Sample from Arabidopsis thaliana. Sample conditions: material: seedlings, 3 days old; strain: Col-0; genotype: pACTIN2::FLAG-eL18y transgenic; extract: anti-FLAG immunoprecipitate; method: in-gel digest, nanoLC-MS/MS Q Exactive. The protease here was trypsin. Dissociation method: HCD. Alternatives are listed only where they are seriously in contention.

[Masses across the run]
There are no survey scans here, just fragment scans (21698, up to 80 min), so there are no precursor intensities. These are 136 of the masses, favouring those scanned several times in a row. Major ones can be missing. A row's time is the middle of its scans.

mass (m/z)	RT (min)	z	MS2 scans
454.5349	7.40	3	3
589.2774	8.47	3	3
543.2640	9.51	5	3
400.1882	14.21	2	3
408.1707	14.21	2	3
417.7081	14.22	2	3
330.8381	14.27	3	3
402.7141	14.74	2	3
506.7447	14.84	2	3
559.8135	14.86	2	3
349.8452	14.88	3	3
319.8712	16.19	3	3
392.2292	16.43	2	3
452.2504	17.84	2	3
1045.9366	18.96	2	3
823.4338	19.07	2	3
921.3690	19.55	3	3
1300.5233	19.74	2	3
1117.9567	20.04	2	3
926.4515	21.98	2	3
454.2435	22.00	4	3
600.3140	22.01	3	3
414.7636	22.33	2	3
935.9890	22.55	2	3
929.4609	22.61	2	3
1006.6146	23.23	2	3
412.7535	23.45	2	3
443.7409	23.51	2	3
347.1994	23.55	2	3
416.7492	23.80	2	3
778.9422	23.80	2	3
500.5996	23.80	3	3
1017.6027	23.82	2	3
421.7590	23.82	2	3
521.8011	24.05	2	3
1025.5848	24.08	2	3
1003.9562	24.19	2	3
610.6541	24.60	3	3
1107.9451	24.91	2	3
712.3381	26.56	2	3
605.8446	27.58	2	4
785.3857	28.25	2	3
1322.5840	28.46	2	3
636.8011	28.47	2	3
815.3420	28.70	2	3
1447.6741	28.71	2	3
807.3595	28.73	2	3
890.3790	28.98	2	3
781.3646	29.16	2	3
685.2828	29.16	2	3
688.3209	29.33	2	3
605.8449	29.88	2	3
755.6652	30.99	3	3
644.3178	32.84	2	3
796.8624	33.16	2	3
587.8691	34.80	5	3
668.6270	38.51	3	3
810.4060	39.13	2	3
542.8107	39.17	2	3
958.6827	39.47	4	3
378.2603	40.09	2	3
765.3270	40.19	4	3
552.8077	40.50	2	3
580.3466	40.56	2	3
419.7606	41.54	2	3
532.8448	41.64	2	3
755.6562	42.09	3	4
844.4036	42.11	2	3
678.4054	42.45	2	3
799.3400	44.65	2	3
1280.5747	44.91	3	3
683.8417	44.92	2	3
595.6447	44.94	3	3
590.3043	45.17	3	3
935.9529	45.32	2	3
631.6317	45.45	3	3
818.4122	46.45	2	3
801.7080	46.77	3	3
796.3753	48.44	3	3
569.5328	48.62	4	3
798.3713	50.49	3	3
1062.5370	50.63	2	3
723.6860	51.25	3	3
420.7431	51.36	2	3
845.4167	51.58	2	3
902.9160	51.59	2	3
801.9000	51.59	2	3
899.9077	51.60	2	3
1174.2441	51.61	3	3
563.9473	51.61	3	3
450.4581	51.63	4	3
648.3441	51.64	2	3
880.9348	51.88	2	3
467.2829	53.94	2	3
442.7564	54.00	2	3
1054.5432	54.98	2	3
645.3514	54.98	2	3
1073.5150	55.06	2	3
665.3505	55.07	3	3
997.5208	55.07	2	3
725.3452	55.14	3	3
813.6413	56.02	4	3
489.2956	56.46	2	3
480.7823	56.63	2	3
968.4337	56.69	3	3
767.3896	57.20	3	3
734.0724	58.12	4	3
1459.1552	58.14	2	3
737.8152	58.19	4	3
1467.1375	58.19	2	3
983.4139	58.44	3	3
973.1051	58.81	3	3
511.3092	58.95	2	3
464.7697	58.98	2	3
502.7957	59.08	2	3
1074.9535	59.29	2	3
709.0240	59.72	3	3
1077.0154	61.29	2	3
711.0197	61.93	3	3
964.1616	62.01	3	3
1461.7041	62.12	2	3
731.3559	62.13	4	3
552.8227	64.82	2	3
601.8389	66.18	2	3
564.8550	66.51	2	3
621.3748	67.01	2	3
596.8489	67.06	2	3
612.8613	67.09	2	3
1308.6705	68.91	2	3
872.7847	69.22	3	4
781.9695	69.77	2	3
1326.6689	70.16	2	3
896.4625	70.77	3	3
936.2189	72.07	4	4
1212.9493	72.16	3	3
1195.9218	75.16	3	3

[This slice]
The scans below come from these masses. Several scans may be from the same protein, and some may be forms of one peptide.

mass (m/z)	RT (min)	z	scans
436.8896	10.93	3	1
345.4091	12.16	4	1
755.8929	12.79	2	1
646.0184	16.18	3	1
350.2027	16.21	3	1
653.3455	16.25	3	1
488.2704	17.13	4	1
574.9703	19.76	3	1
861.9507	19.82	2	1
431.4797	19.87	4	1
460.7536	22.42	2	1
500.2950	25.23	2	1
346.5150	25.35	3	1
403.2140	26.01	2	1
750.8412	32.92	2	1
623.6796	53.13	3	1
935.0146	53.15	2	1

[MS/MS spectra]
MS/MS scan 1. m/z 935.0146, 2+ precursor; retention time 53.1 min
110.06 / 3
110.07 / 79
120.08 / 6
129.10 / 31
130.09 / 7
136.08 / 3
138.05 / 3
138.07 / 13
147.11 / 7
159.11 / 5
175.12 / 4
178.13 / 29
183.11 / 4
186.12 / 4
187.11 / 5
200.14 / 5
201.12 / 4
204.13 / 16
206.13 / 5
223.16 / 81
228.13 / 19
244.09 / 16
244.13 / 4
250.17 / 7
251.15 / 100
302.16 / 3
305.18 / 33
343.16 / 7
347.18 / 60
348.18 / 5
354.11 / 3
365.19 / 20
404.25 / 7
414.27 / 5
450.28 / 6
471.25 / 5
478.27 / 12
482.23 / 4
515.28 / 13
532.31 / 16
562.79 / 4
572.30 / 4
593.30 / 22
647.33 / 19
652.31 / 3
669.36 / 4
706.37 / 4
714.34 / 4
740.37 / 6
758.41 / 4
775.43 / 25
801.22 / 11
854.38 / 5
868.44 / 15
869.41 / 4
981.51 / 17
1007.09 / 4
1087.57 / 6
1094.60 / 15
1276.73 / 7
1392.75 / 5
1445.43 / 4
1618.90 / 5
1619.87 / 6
Interpreted peaks: [(147.11, "y1"), (204.13, "y2"), (305.18, "y3"), (404.25, "y4"), (532.31, "y5"), (647.33, "y6"), (775.43, "y7"), (1276.73, "y11"), (1618.90, "y14"), (251.15, "b2"), (365.19, "b3"), (478.27, "b4"), (593.30, "b5"), (740.37, "b6"), (868.44, "b7"), (981.51, "b8"), (1094.60, "b9"), (669.36, "b11 2+"), (129.10, "y1-H2O"), (130.09, "y1-NH3"), (186.12, "y2-H2O"), (187.11, "y2-NH3"), (515.28, "y5-NH3"), (758.41, "y7-NH3"), (347.18, "b3-H2O"), (223.16, "a2"), (450.28, "a4"), (183.11, "int. VT-H2O"), (200.14, "int. LN-CO"), (201.12, "int. VT"), (228.13, "int. LN"), (244.09, "int. DQ"), (244.13, "int. KD"), (343.16, "int. NLD"), (471.25, "int. KDQV"), (110.07, "imm(H)"), (120.08, "imm(F)")]
Peptide call: HLNLDFQLIKDQVTGK (firm, 99%)

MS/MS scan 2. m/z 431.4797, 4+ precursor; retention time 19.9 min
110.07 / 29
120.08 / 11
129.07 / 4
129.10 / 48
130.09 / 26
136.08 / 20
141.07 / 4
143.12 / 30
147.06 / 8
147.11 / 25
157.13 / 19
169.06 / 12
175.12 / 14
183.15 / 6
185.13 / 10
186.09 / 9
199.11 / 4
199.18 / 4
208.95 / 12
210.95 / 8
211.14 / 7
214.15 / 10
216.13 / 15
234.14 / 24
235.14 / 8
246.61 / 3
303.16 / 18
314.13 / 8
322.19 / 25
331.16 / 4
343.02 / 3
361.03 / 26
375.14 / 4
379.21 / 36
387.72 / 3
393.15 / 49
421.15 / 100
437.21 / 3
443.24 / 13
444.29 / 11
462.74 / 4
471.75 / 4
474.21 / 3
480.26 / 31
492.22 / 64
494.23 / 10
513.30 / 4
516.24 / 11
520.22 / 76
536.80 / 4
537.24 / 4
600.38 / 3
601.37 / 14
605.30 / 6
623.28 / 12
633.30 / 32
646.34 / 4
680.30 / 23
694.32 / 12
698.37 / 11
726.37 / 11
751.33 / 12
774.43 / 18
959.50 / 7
Interpreted peaks: [(147.11, "y1"), (234.14, "y2"), (444.29, "y4"), (600.38, "y5"), (774.43, "y6"), (387.72, "y6 2+"), (959.50, "y8"), (480.26, "y8 2+"), (536.80, "y9 2+"), (129.10, "y1-H2O"), (130.09, "y1-NH3"), (216.13, "y2-H2O"), (379.21, "y6-NH3 2+"), (443.24, "y7-NH3 2+"), (471.75, "y8-NH3 2+"), (169.06, "b2-H2O"), (421.15, "b4-H2O"), (520.22, "b5-H2O"), (633.30, "b6-H2O"), (183.15, "int. PL-CO"), (186.09, "int. GQ"), (211.14, "int. PL"), (331.16, "int. C(+71.04)R"), (516.24, "int. GQC(+71.04)R"), (110.07, "imm(H)")]
Peptide call: EGDHVIIGQC(+71.04)RPLSK (good, 90%)

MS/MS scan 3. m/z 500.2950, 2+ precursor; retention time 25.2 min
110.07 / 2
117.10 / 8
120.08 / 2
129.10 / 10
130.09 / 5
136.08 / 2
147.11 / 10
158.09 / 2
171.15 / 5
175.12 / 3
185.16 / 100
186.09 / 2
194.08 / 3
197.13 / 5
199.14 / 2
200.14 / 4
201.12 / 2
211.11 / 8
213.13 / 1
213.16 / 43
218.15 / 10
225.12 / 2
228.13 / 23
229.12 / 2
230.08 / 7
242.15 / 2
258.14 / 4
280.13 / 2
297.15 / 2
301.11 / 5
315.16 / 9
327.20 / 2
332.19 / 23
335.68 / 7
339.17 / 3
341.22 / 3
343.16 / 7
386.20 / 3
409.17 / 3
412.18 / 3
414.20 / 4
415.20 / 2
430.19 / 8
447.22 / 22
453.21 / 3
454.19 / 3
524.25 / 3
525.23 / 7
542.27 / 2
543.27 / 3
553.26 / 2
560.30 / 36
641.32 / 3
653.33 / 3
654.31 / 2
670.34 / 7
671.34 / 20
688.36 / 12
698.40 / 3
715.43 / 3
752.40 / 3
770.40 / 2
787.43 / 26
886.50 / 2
Interpreted peaks: [(147.11, "y1"), (218.15, "y2"), (332.19, "y3"), (447.22, "y4"), (560.30, "y5"), (688.36, "y6"), (787.43, "y7"), (886.50, "y8"), (213.16, "b2"), (129.10, "y1-H2O"), (130.09, "y1-NH3"), (200.14, "y2-H2O"), (201.12, "y2-NH3"), (315.16, "y3-NH3"), (430.19, "y4-NH3"), (543.27, "y5-NH3"), (670.34, "y6-H2O"), (671.34, "y6-NH3"), (335.68, "y6-H2O 2+"), (770.40, "y7-NH3"), (185.16, "a2"), (158.09, "int. NA-CO"), (171.15, "int. VV-CO"), (186.09, "int. NA"), (199.14, "int. VV"), (228.13, "int. VQ"), (229.12, "int. ID"), (230.08, "int. DN"), (242.15, "int. QI"), (301.11, "int. DNA"), (327.20, "int. VVQ"), (341.22, "int. VQI"), (343.16, "int. IDN"), (414.20, "int. IDNA")]
Peptide call: LVVQIDNAK (firm, 99%)

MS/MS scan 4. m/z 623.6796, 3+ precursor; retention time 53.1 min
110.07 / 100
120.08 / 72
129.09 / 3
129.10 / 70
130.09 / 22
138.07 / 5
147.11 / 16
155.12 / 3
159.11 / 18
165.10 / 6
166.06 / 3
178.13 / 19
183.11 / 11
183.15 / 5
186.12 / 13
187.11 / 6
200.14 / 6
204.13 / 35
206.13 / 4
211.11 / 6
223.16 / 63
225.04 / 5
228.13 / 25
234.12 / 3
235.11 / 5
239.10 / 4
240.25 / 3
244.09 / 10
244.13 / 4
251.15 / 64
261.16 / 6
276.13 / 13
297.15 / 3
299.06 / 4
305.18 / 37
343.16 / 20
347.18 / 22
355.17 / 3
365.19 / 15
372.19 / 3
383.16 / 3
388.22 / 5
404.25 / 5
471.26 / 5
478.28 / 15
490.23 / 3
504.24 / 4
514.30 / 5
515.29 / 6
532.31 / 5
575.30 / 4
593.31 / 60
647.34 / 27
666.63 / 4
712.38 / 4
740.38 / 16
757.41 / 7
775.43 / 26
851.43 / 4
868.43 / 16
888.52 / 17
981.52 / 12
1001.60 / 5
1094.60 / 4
The same neutral mass as scan 1, at another charge and at about the same time. Recurring here: scan 1's b9, y1, y2, y3, y4, y5, y6 and y7.
Interpreted peaks: [(147.11, "y1"), (204.13, "y2"), (305.18, "y3"), (404.25, "y4"), (532.31, "y5"), (647.34, "y6"), (775.43, "y7"), (388.22, "y7 2+"), (888.52, "y8"), (1001.60, "y9"), (251.15, "b2"), (365.19, "b3"), (478.28, "b4"), (593.31, "b5"), (297.15, "b5 2+"), (740.38, "b6"), (868.43, "b7"), (981.52, "b8"), (1094.60, "b9"), (129.10, "y1-H2O"), (130.09, "y1-NH3"), (186.12, "y2-H2O"), (187.11, "y2-NH3"), (514.30, "y5-H2O"), (515.29, "y5-NH3"), (347.18, "b3-H2O"), (223.16, "a2"), (712.38, "a6"), (200.14, "int. LN-CO"), (228.13, "int. LN"), (244.09, "int. DQ"), (244.13, "int. KD"), (276.13, "int. FQ"), (343.16, "int. NLD"), (372.19, "int. KDQ"), (471.26, "int. KDQV"), (490.23, "int. NLDF"), (110.07, "imm(H)"), (120.08, "imm(F)")]
Peptide call: HLNLDFQLIKDQVTGK (firm, 99%)

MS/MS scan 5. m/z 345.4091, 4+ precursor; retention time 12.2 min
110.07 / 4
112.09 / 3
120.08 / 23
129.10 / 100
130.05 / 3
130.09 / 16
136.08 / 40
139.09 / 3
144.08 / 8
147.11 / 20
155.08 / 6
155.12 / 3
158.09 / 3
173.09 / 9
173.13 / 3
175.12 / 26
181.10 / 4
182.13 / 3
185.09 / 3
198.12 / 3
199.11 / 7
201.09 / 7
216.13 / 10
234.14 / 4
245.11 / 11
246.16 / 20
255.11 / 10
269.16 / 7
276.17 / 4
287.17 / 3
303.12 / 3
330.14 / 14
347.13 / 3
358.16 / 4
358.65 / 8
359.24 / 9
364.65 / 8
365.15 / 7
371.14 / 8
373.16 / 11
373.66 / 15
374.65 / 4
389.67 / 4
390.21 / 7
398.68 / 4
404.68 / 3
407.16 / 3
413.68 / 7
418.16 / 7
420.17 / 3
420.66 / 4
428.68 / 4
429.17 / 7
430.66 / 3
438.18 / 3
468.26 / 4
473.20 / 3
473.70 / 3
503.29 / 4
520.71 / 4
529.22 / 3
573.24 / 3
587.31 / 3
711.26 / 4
Interpreted peaks: [(147.11, "y1"), (234.14, "y2"), (216.13, "b2"), (287.17, "b3"), (371.14, "b7 2+"), (573.24, "b10 2+"), (129.10, "y1-H2O"), (130.09, "y1-NH3"), (173.09, "y3-NH3 2+"), (198.12, "b2-H2O"), (199.11, "b2-NH3"), (269.16, "b3-H2O"), (136.08, "imm(Y)")]
Peptide call: SKAEAESLYQSK, carrying a calcium ion in place of two protons (+37.947 Da) at an undetermined site (tentative, 40%)

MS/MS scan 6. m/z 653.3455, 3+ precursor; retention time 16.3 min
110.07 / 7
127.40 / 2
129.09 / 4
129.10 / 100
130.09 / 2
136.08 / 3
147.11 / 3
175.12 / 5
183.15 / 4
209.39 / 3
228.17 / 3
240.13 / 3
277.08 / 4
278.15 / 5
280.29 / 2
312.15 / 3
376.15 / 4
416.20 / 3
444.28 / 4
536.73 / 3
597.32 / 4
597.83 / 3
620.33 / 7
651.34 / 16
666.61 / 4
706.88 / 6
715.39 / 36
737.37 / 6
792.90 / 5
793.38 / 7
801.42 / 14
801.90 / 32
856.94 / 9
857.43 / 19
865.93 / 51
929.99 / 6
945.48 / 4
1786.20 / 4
Interpreted peaks: none
Peptide call: not identified

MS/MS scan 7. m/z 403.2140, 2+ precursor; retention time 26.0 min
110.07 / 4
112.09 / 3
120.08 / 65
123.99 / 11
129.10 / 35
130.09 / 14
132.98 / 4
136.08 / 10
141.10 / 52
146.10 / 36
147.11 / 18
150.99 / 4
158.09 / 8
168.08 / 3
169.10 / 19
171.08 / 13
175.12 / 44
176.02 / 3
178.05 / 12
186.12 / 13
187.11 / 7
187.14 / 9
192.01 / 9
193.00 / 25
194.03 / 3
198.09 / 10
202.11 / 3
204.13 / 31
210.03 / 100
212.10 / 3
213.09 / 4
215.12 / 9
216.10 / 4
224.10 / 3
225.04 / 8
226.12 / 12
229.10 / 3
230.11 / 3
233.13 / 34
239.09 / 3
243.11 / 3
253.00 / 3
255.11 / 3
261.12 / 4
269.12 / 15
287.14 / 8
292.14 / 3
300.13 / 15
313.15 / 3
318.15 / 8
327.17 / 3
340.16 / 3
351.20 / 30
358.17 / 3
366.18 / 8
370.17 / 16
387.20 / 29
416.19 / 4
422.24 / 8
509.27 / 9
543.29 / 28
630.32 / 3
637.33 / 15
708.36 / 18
Interpreted peaks: [(147.11, "y1"), (204.13, "y2"), (351.20, "y3"), (422.24, "y4"), (509.27, "y5"), (637.33, "y7"), (708.36, "y8"), (169.10, "b2"), (226.12, "b3"), (129.10, "y1-H2O"), (130.09, "y1-NH3"), (186.12, "y2-H2O"), (187.11, "y2-NH3"), (366.18, "b5-H2O"), (141.10, "a2"), (198.09, "int. GAS-H2O"), (212.10, "int. ASA-H2O"), (216.10, "int. GAS"), (230.11, "int. ASA"), (287.14, "int. AGAS"), (120.08, "imm(F)")]
Peptide call: PAGASAFGK (firm, 99%)

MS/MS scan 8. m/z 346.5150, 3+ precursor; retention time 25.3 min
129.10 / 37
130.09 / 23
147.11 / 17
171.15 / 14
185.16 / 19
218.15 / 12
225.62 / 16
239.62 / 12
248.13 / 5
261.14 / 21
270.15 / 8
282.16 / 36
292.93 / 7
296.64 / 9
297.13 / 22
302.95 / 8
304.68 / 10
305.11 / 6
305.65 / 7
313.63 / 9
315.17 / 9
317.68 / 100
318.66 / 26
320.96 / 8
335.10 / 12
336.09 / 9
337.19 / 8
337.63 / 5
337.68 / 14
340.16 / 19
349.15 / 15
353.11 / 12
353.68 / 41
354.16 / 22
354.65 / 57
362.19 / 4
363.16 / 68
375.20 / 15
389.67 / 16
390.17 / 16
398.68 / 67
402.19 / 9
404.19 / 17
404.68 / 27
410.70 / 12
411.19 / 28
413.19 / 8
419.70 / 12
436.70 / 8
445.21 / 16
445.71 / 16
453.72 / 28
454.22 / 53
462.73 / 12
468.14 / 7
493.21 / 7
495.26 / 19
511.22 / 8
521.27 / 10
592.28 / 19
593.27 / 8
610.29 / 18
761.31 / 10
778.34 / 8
Interpreted peaks: [(147.11, "y1"), (218.15, "y2"), (413.19, "y7 2+"), (462.73, "y8 2+"), (129.10, "y1-H2O"), (130.09, "y1-NH3"), (315.17, "y3-NH3"), (468.14, "y4-NH3"), (354.65, "y6-H2O 2+"), (404.19, "y7-H2O 2+"), (404.68, "y7-NH3 2+"), (453.72, "y8-H2O 2+"), (454.22, "y8-NH3 2+"), (185.16, "a2")]
Peptide call: LVVQIDNAK with a calcium ion in place of two protons (+37.947 Da) (unlocalised) (good, 90%)

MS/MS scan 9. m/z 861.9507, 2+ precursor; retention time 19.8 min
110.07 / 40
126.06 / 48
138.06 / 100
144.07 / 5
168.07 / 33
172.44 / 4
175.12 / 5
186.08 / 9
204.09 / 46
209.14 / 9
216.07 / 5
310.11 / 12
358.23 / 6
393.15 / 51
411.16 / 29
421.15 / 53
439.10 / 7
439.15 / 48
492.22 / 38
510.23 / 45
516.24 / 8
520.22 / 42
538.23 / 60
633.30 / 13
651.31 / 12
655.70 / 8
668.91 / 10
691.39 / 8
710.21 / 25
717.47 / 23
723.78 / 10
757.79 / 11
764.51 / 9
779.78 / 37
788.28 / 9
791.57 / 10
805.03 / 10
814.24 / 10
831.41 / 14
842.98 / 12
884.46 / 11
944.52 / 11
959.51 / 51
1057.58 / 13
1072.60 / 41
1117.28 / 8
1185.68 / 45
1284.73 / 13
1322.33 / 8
Interpreted peaks: [(959.51, "y8"), (1072.60, "y9"), (1185.68, "y10"), (1284.73, "y11"), (439.15, "b4"), (538.23, "b5"), (651.31, "b6"), (884.46, "y7-H2O"), (421.15, "b4-H2O"), (520.22, "b5-H2O"), (633.30, "b6-H2O"), (411.16, "a4"), (510.23, "a5"), (310.11, "int. GDH"), (516.24, "int. GQC(+57.02)R(+14.02)"), (110.07, "imm(H)")]
Peptide call: EGDHVIIGQC(+57.02)R(+14.02)PLSK (tentative, 40%)

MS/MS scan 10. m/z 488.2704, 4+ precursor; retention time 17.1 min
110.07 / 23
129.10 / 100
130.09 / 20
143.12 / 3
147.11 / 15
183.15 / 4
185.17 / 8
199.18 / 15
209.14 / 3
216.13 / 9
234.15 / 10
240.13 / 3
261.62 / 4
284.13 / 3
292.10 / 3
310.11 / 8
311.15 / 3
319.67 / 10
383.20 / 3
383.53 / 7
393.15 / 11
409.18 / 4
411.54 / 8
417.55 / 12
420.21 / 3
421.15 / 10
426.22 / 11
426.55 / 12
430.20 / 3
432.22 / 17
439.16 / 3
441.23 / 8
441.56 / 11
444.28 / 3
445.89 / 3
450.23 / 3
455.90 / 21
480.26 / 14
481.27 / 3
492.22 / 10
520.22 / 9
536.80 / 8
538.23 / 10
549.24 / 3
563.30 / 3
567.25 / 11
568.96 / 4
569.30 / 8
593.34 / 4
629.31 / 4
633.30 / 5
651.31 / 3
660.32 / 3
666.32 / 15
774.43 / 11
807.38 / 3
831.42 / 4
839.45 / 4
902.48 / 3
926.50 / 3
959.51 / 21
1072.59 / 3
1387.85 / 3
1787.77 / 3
Relative to scan 2, this peptide measures about 227.16 Da heavier. Shared peaks include scan 2's y1, y2, y4, y6, y8, y8 2+ and y9 2+.
Interpreted peaks: [(147.11, "y1"), (234.15, "y2"), (444.28, "y4"), (774.43, "y6"), (902.48, "y7"), (959.51, "y8"), (480.26, "y8 2+"), (1072.59, "y9"), (536.80, "y9 2+"), (593.34, "y10 2+"), (666.32, "b6"), (383.20, "b7 2+"), (129.10, "y1-H2O"), (130.09, "y1-NH3"), (216.13, "y2-H2O"), (660.32, "b12-NH3 2+"), (310.11, "int. GDH"), (409.18, "int. GDHV"), (430.20, "int. KEGD"), (439.16, "int. EGDH"), (110.07, "imm(H)")]
Peptide call: VKEGDHVIIGQC(+57.02)R(+14.02)PLSK (good, 90%)

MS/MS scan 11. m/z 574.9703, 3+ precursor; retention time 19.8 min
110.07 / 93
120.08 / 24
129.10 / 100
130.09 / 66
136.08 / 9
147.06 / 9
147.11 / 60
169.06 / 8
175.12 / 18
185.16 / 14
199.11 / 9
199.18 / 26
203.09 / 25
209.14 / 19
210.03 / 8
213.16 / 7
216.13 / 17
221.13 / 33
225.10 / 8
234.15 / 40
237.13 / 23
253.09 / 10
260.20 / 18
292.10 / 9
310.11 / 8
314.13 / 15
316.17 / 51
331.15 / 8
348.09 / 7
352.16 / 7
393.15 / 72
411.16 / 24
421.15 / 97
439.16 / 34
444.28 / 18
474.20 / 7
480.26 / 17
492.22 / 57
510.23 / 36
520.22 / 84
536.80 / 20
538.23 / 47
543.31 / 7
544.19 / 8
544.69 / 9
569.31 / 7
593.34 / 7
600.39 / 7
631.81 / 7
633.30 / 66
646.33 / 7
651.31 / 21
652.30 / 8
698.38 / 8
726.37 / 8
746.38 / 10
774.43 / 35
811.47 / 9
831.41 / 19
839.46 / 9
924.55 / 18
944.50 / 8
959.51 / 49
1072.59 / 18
Same neutral mass as scan 2, in a different charge state and at about the same time. Shared peaks include scan 2's y1, y2, y4, y5, y6, y8, y8 2+ and y9 2+.
Interpreted peaks: [(147.11, "y1"), (234.15, "y2"), (444.28, "y4"), (600.39, "y5"), (774.43, "y6"), (959.51, "y8"), (480.26, "y8 2+"), (1072.59, "y9"), (536.80, "y9 2+"), (593.34, "y10 2+"), (439.16, "b4"), (538.23, "b5"), (651.31, "b6"), (129.10, "y1-H2O"), (130.09, "y1-NH3"), (216.13, "y2-H2O"), (169.06, "b2-H2O"), (421.15, "b4-H2O"), (520.22, "b5-H2O"), (633.30, "b6-H2O"), (746.38, "b7-H2O"), (411.16, "a4"), (510.23, "a5"), (185.16, "int. VI-CO"), (209.14, "int. HV-CO"), (213.16, "int. VI"), (225.10, "int. DH-CO"), (237.13, "int. HV"), (253.09, "int. DH"), (310.11, "int. GDH"), (331.15, "int. C(+71.04)R"), (352.16, "int. DHV"), (110.07, "imm(H)")]
Peptide call: EGDHVIIGQC(+71.04)RPLSK (good, 90%)

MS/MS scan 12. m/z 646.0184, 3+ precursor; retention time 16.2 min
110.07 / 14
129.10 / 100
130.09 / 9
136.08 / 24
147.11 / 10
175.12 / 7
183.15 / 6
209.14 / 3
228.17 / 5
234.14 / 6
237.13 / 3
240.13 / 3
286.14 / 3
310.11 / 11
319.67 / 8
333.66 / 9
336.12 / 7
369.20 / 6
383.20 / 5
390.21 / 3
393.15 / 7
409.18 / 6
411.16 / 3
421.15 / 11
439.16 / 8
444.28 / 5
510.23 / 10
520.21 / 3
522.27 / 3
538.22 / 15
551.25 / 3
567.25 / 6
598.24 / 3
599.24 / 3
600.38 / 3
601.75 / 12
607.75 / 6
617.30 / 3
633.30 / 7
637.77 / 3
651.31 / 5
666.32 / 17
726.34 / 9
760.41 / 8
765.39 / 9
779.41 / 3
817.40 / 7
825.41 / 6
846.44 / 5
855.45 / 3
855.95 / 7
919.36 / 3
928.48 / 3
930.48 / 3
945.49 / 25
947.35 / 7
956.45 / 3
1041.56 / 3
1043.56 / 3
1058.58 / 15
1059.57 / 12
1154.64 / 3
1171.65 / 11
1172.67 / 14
Relative to scan 10, the neutral mass is about 14.02 Da lighter. Recurring here: that scan's b6, b7 2+, y1, y2 and y4. Moved by the same mass: scan 10's y6 to 760.41, y8 to 945.49, y9 to 1058.58.
Interpreted peaks: [(147.11, "y1"), (234.14, "y2"), (444.28, "y4"), (600.38, "y5"), (760.41, "y6"), (945.49, "y8"), (1058.58, "y9"), (1171.65, "y10"), (228.17, "b2"), (666.32, "b6"), (333.66, "b6 2+"), (765.39, "b7"), (383.20, "b7 2+"), (129.10, "y1-H2O"), (130.09, "y1-NH3"), (928.48, "y8-NH3"), (1041.56, "y9-NH3"), (1154.64, "y10-NH3"), (846.44, "y15-NH3 2+"), (310.11, "int. GDH"), (409.18, "int. GDHV"), (439.16, "int. EGDH"), (110.07, "imm(H)")]
Peptide call: VKEGDHVIIGQC(+57.02)RPLSK (firm, 99%)

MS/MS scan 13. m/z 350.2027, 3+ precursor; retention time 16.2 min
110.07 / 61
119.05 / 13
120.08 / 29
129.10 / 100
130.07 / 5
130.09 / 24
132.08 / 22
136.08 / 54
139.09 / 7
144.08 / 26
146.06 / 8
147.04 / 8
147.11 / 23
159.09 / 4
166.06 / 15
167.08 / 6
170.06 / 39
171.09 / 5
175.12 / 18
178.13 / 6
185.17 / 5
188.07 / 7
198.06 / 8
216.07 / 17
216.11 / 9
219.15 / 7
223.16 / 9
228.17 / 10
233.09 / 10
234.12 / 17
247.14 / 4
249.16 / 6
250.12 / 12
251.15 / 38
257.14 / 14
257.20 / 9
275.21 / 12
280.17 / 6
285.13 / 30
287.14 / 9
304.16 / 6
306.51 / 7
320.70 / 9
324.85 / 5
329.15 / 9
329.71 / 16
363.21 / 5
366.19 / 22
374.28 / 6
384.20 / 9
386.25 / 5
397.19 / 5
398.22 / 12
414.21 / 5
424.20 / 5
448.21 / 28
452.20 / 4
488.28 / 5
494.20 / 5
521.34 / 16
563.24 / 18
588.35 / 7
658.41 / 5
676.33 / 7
Interpreted peaks: [(147.11, "y1"), (275.21, "y2"), (374.28, "y3"), (521.34, "y4"), (658.41, "y5"), (329.71, "y5 2+"), (386.25, "y6 2+"), (129.10, "y1-H2O"), (130.09, "y1-NH3"), (257.20, "y2-H2O"), (250.12, "a2"), (384.20, "int. HFV"), (398.22, "int. LHF"), (414.21, "int. YLH"), (110.07, "imm(H)"), (120.08, "imm(F)"), (136.08, "imm(Y)")]
Peptide call: NYLHFVKK (firm, 99%)

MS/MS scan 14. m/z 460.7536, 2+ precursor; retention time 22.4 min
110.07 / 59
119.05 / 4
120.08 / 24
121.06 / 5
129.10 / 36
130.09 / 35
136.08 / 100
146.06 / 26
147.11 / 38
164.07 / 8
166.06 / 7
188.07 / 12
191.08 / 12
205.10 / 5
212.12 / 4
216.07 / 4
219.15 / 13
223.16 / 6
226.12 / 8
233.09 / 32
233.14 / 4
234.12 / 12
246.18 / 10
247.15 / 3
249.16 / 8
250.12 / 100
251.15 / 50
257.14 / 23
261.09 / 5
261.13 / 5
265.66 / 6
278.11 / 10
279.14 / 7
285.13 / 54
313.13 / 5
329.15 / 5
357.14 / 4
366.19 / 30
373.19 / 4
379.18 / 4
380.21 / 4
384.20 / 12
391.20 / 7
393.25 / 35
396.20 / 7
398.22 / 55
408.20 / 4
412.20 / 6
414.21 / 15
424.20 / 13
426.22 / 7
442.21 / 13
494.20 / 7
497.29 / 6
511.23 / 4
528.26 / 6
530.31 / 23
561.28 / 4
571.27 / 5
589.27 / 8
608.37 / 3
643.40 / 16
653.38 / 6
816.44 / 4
Against scan 13, this peptide measures about 128.09 Da lighter. Recurring here: that scan's y1. Moved by the same mass, divided by the ion's charge: scan 13's y3 to 246.18 (y2 here), y4 to 393.25 (y3 here), y5 to 530.31 (y4 here), y5 2+ to 265.66 (y4 2+ here).
Interpreted peaks: [(147.11, "y1"), (246.18, "y2"), (393.25, "y3"), (530.31, "y4"), (265.66, "y4 2+"), (643.40, "y5"), (278.11, "b2"), (391.20, "b3"), (528.26, "b4"), (129.10, "y1-H2O"), (130.09, "y1-NH3"), (261.09, "b2-NH3"), (373.19, "b3-H2O"), (511.23, "b4-NH3"), (250.12, "a2"), (219.15, "int. FV-CO"), (223.16, "int. LH-CO"), (247.15, "int. FV"), (251.15, "int. LH"), (257.14, "int. HF-CO"), (285.13, "int. HF"), (384.20, "int. HFV"), (398.22, "int. LHF"), (414.21, "int. YLH"), (497.29, "int. LHFV"), (561.28, "int. YLHF"), (110.07, "imm(H)"), (120.08, "imm(F)"), (136.08, "imm(Y)")]
Peptide call: NYLHFVK (firm, 98%)

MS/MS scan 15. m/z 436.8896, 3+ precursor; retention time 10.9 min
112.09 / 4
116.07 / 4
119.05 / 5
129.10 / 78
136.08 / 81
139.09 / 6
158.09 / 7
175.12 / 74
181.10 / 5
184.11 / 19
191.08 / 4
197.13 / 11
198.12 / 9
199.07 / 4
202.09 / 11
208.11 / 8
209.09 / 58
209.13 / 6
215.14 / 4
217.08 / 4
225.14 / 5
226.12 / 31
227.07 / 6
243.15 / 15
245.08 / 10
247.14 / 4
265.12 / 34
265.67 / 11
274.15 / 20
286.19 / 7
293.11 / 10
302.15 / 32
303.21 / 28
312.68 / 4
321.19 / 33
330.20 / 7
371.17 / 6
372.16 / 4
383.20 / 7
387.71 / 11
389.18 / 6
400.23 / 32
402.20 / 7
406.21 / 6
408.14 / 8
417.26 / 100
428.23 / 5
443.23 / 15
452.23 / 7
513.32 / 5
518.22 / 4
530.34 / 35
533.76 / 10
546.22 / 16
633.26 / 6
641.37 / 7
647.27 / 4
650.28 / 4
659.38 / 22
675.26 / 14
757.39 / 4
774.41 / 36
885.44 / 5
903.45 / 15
Interpreted peaks: [(175.12, "y1"), (303.21, "y2"), (417.26, "y3"), (209.13, "y3 2+"), (530.34, "y4"), (265.67, "y4 2+"), (659.38, "y5"), (330.20, "y5 2+"), (774.41, "y6"), (387.71, "y6 2+"), (903.45, "y7"), (452.23, "y7 2+"), (533.76, "y8 2+"), (243.15, "b2"), (406.21, "b3"), (650.28, "b5"), (158.09, "y1-NH3"), (286.19, "y2-NH3"), (400.23, "y3-NH3"), (513.32, "y4-NH3"), (641.37, "y5-H2O"), (321.19, "y5-H2O 2+"), (885.44, "y7-H2O"), (443.23, "y7-H2O 2+"), (225.14, "b2-H2O"), (226.12, "b2-NH3"), (389.18, "b3-NH3"), (518.22, "b4-NH3"), (633.26, "b5-NH3"), (217.08, "int. ED-CO"), (227.07, "int. ED-H2O"), (245.08, "int. ED"), (265.12, "int. YE-CO"), (293.11, "int. YE"), (408.14, "int. YED"), (112.09, "imm(R-NH3)"), (136.08, "imm(Y)")]
Peptide call: NKYEDEINKR (firm, 98%)

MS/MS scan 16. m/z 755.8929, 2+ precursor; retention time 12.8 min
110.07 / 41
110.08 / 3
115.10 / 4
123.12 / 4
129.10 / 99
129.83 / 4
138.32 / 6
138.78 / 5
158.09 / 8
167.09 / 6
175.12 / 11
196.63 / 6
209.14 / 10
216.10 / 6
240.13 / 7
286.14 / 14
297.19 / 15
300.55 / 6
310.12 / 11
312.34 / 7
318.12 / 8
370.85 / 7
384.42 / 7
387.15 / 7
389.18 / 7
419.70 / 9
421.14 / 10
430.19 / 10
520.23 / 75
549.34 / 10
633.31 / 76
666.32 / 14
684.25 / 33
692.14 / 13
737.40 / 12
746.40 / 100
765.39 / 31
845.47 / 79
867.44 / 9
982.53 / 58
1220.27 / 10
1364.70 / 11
Relative to scan 12, the neutral mass is about 425.26 Da lighter. The peaks in common include that scan's b6 and b7. Shifted by that mass: scan 12's y5 to 175.12 (y1 here), y8 to 520.23 (y4 here), y9 to 633.31 (y5 here), y10 to 746.40 (y6 here).
Interpreted peaks: [(175.12, "y1"), (520.23, "y4"), (633.31, "y5"), (746.40, "y6"), (845.47, "y7"), (982.53, "y8"), (666.32, "b6"), (765.39, "b7"), (158.09, "y1-NH3"), (318.12, "y2-NH3"), (310.12, "int. GDH"), (430.19, "int. KEGD"), (110.07, "imm(H)")]
Peptide call: VKEGDHVIIGQC(+57.02)R (fair, 75%) / KVEGDHVIIGQC(+57.02)R (speculative, 20%)

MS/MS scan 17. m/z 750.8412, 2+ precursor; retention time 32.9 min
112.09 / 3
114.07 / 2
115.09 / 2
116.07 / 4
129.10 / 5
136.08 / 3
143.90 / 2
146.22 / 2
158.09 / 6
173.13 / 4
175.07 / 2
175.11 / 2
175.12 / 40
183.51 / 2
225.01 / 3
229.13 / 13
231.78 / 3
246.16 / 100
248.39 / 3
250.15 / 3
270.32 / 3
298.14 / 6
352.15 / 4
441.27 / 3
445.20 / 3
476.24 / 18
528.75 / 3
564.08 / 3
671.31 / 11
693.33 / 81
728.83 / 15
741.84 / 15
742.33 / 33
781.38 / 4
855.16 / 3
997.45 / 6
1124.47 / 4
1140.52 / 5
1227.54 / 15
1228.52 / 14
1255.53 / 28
Interpreted peaks: none
Peptide call: no reliable match

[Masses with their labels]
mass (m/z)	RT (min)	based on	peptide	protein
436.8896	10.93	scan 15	NKYEDEINKR	KRT1 of Homo sapiens (or a close relative), a contaminant
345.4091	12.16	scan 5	SKAEAESLYQSK, carrying a calcium ion in place of two protons (+37.947 Da) at an undetermined site (only a guess)	KRT1 of Homo sapiens (or a close relative), a contaminant, if the peptide is right
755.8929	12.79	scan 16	VKEGDHVIIGQC(+57.02)R (uncertain)	RPS11C, if the peptide is right
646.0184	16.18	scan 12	VKEGDHVIIGQC(+57.02)RPLSK	RPS11C
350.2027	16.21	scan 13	NYLHFVKK	RPS11C
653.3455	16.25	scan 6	unlabelled	-
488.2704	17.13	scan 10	VKEGDHVIIGQC(+57.02)R(+14.02)PLSK	RPS11C
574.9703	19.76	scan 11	EGDHVIIGQC(+71.04)RPLSK	RPS11C
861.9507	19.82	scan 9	EGDHVIIGQC(+57.02)R(+14.02)PLSK (only a guess)	RPS11C, if the peptide is right
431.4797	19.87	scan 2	EGDHVIIGQC(+71.04)RPLSK	RPS11C
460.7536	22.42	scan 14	NYLHFVK	RPS11C
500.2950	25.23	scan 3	LVVQIDNAK	-
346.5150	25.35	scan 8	LVVQIDNAK with a calcium ion in place of two protons (+37.947 Da); the site is not settled	-
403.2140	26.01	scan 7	PAGASAFGK	RPS11C
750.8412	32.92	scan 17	unlabelled	-
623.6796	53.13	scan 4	HLNLDFQLIKDQVTGK	RPL9D
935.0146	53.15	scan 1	HLNLDFQLIKDQVTGK	RPL9D

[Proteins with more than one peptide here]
- Scans 2, 7, 10, 11, 12, 13 and 14: 5 peptides of Small ribosomal subunit protein uS17x (RPS11C, P42733). These scans cover residues 90-97, 118-134 and 145-153 of its 159 residues. Scans 9 and 16 may belong here too.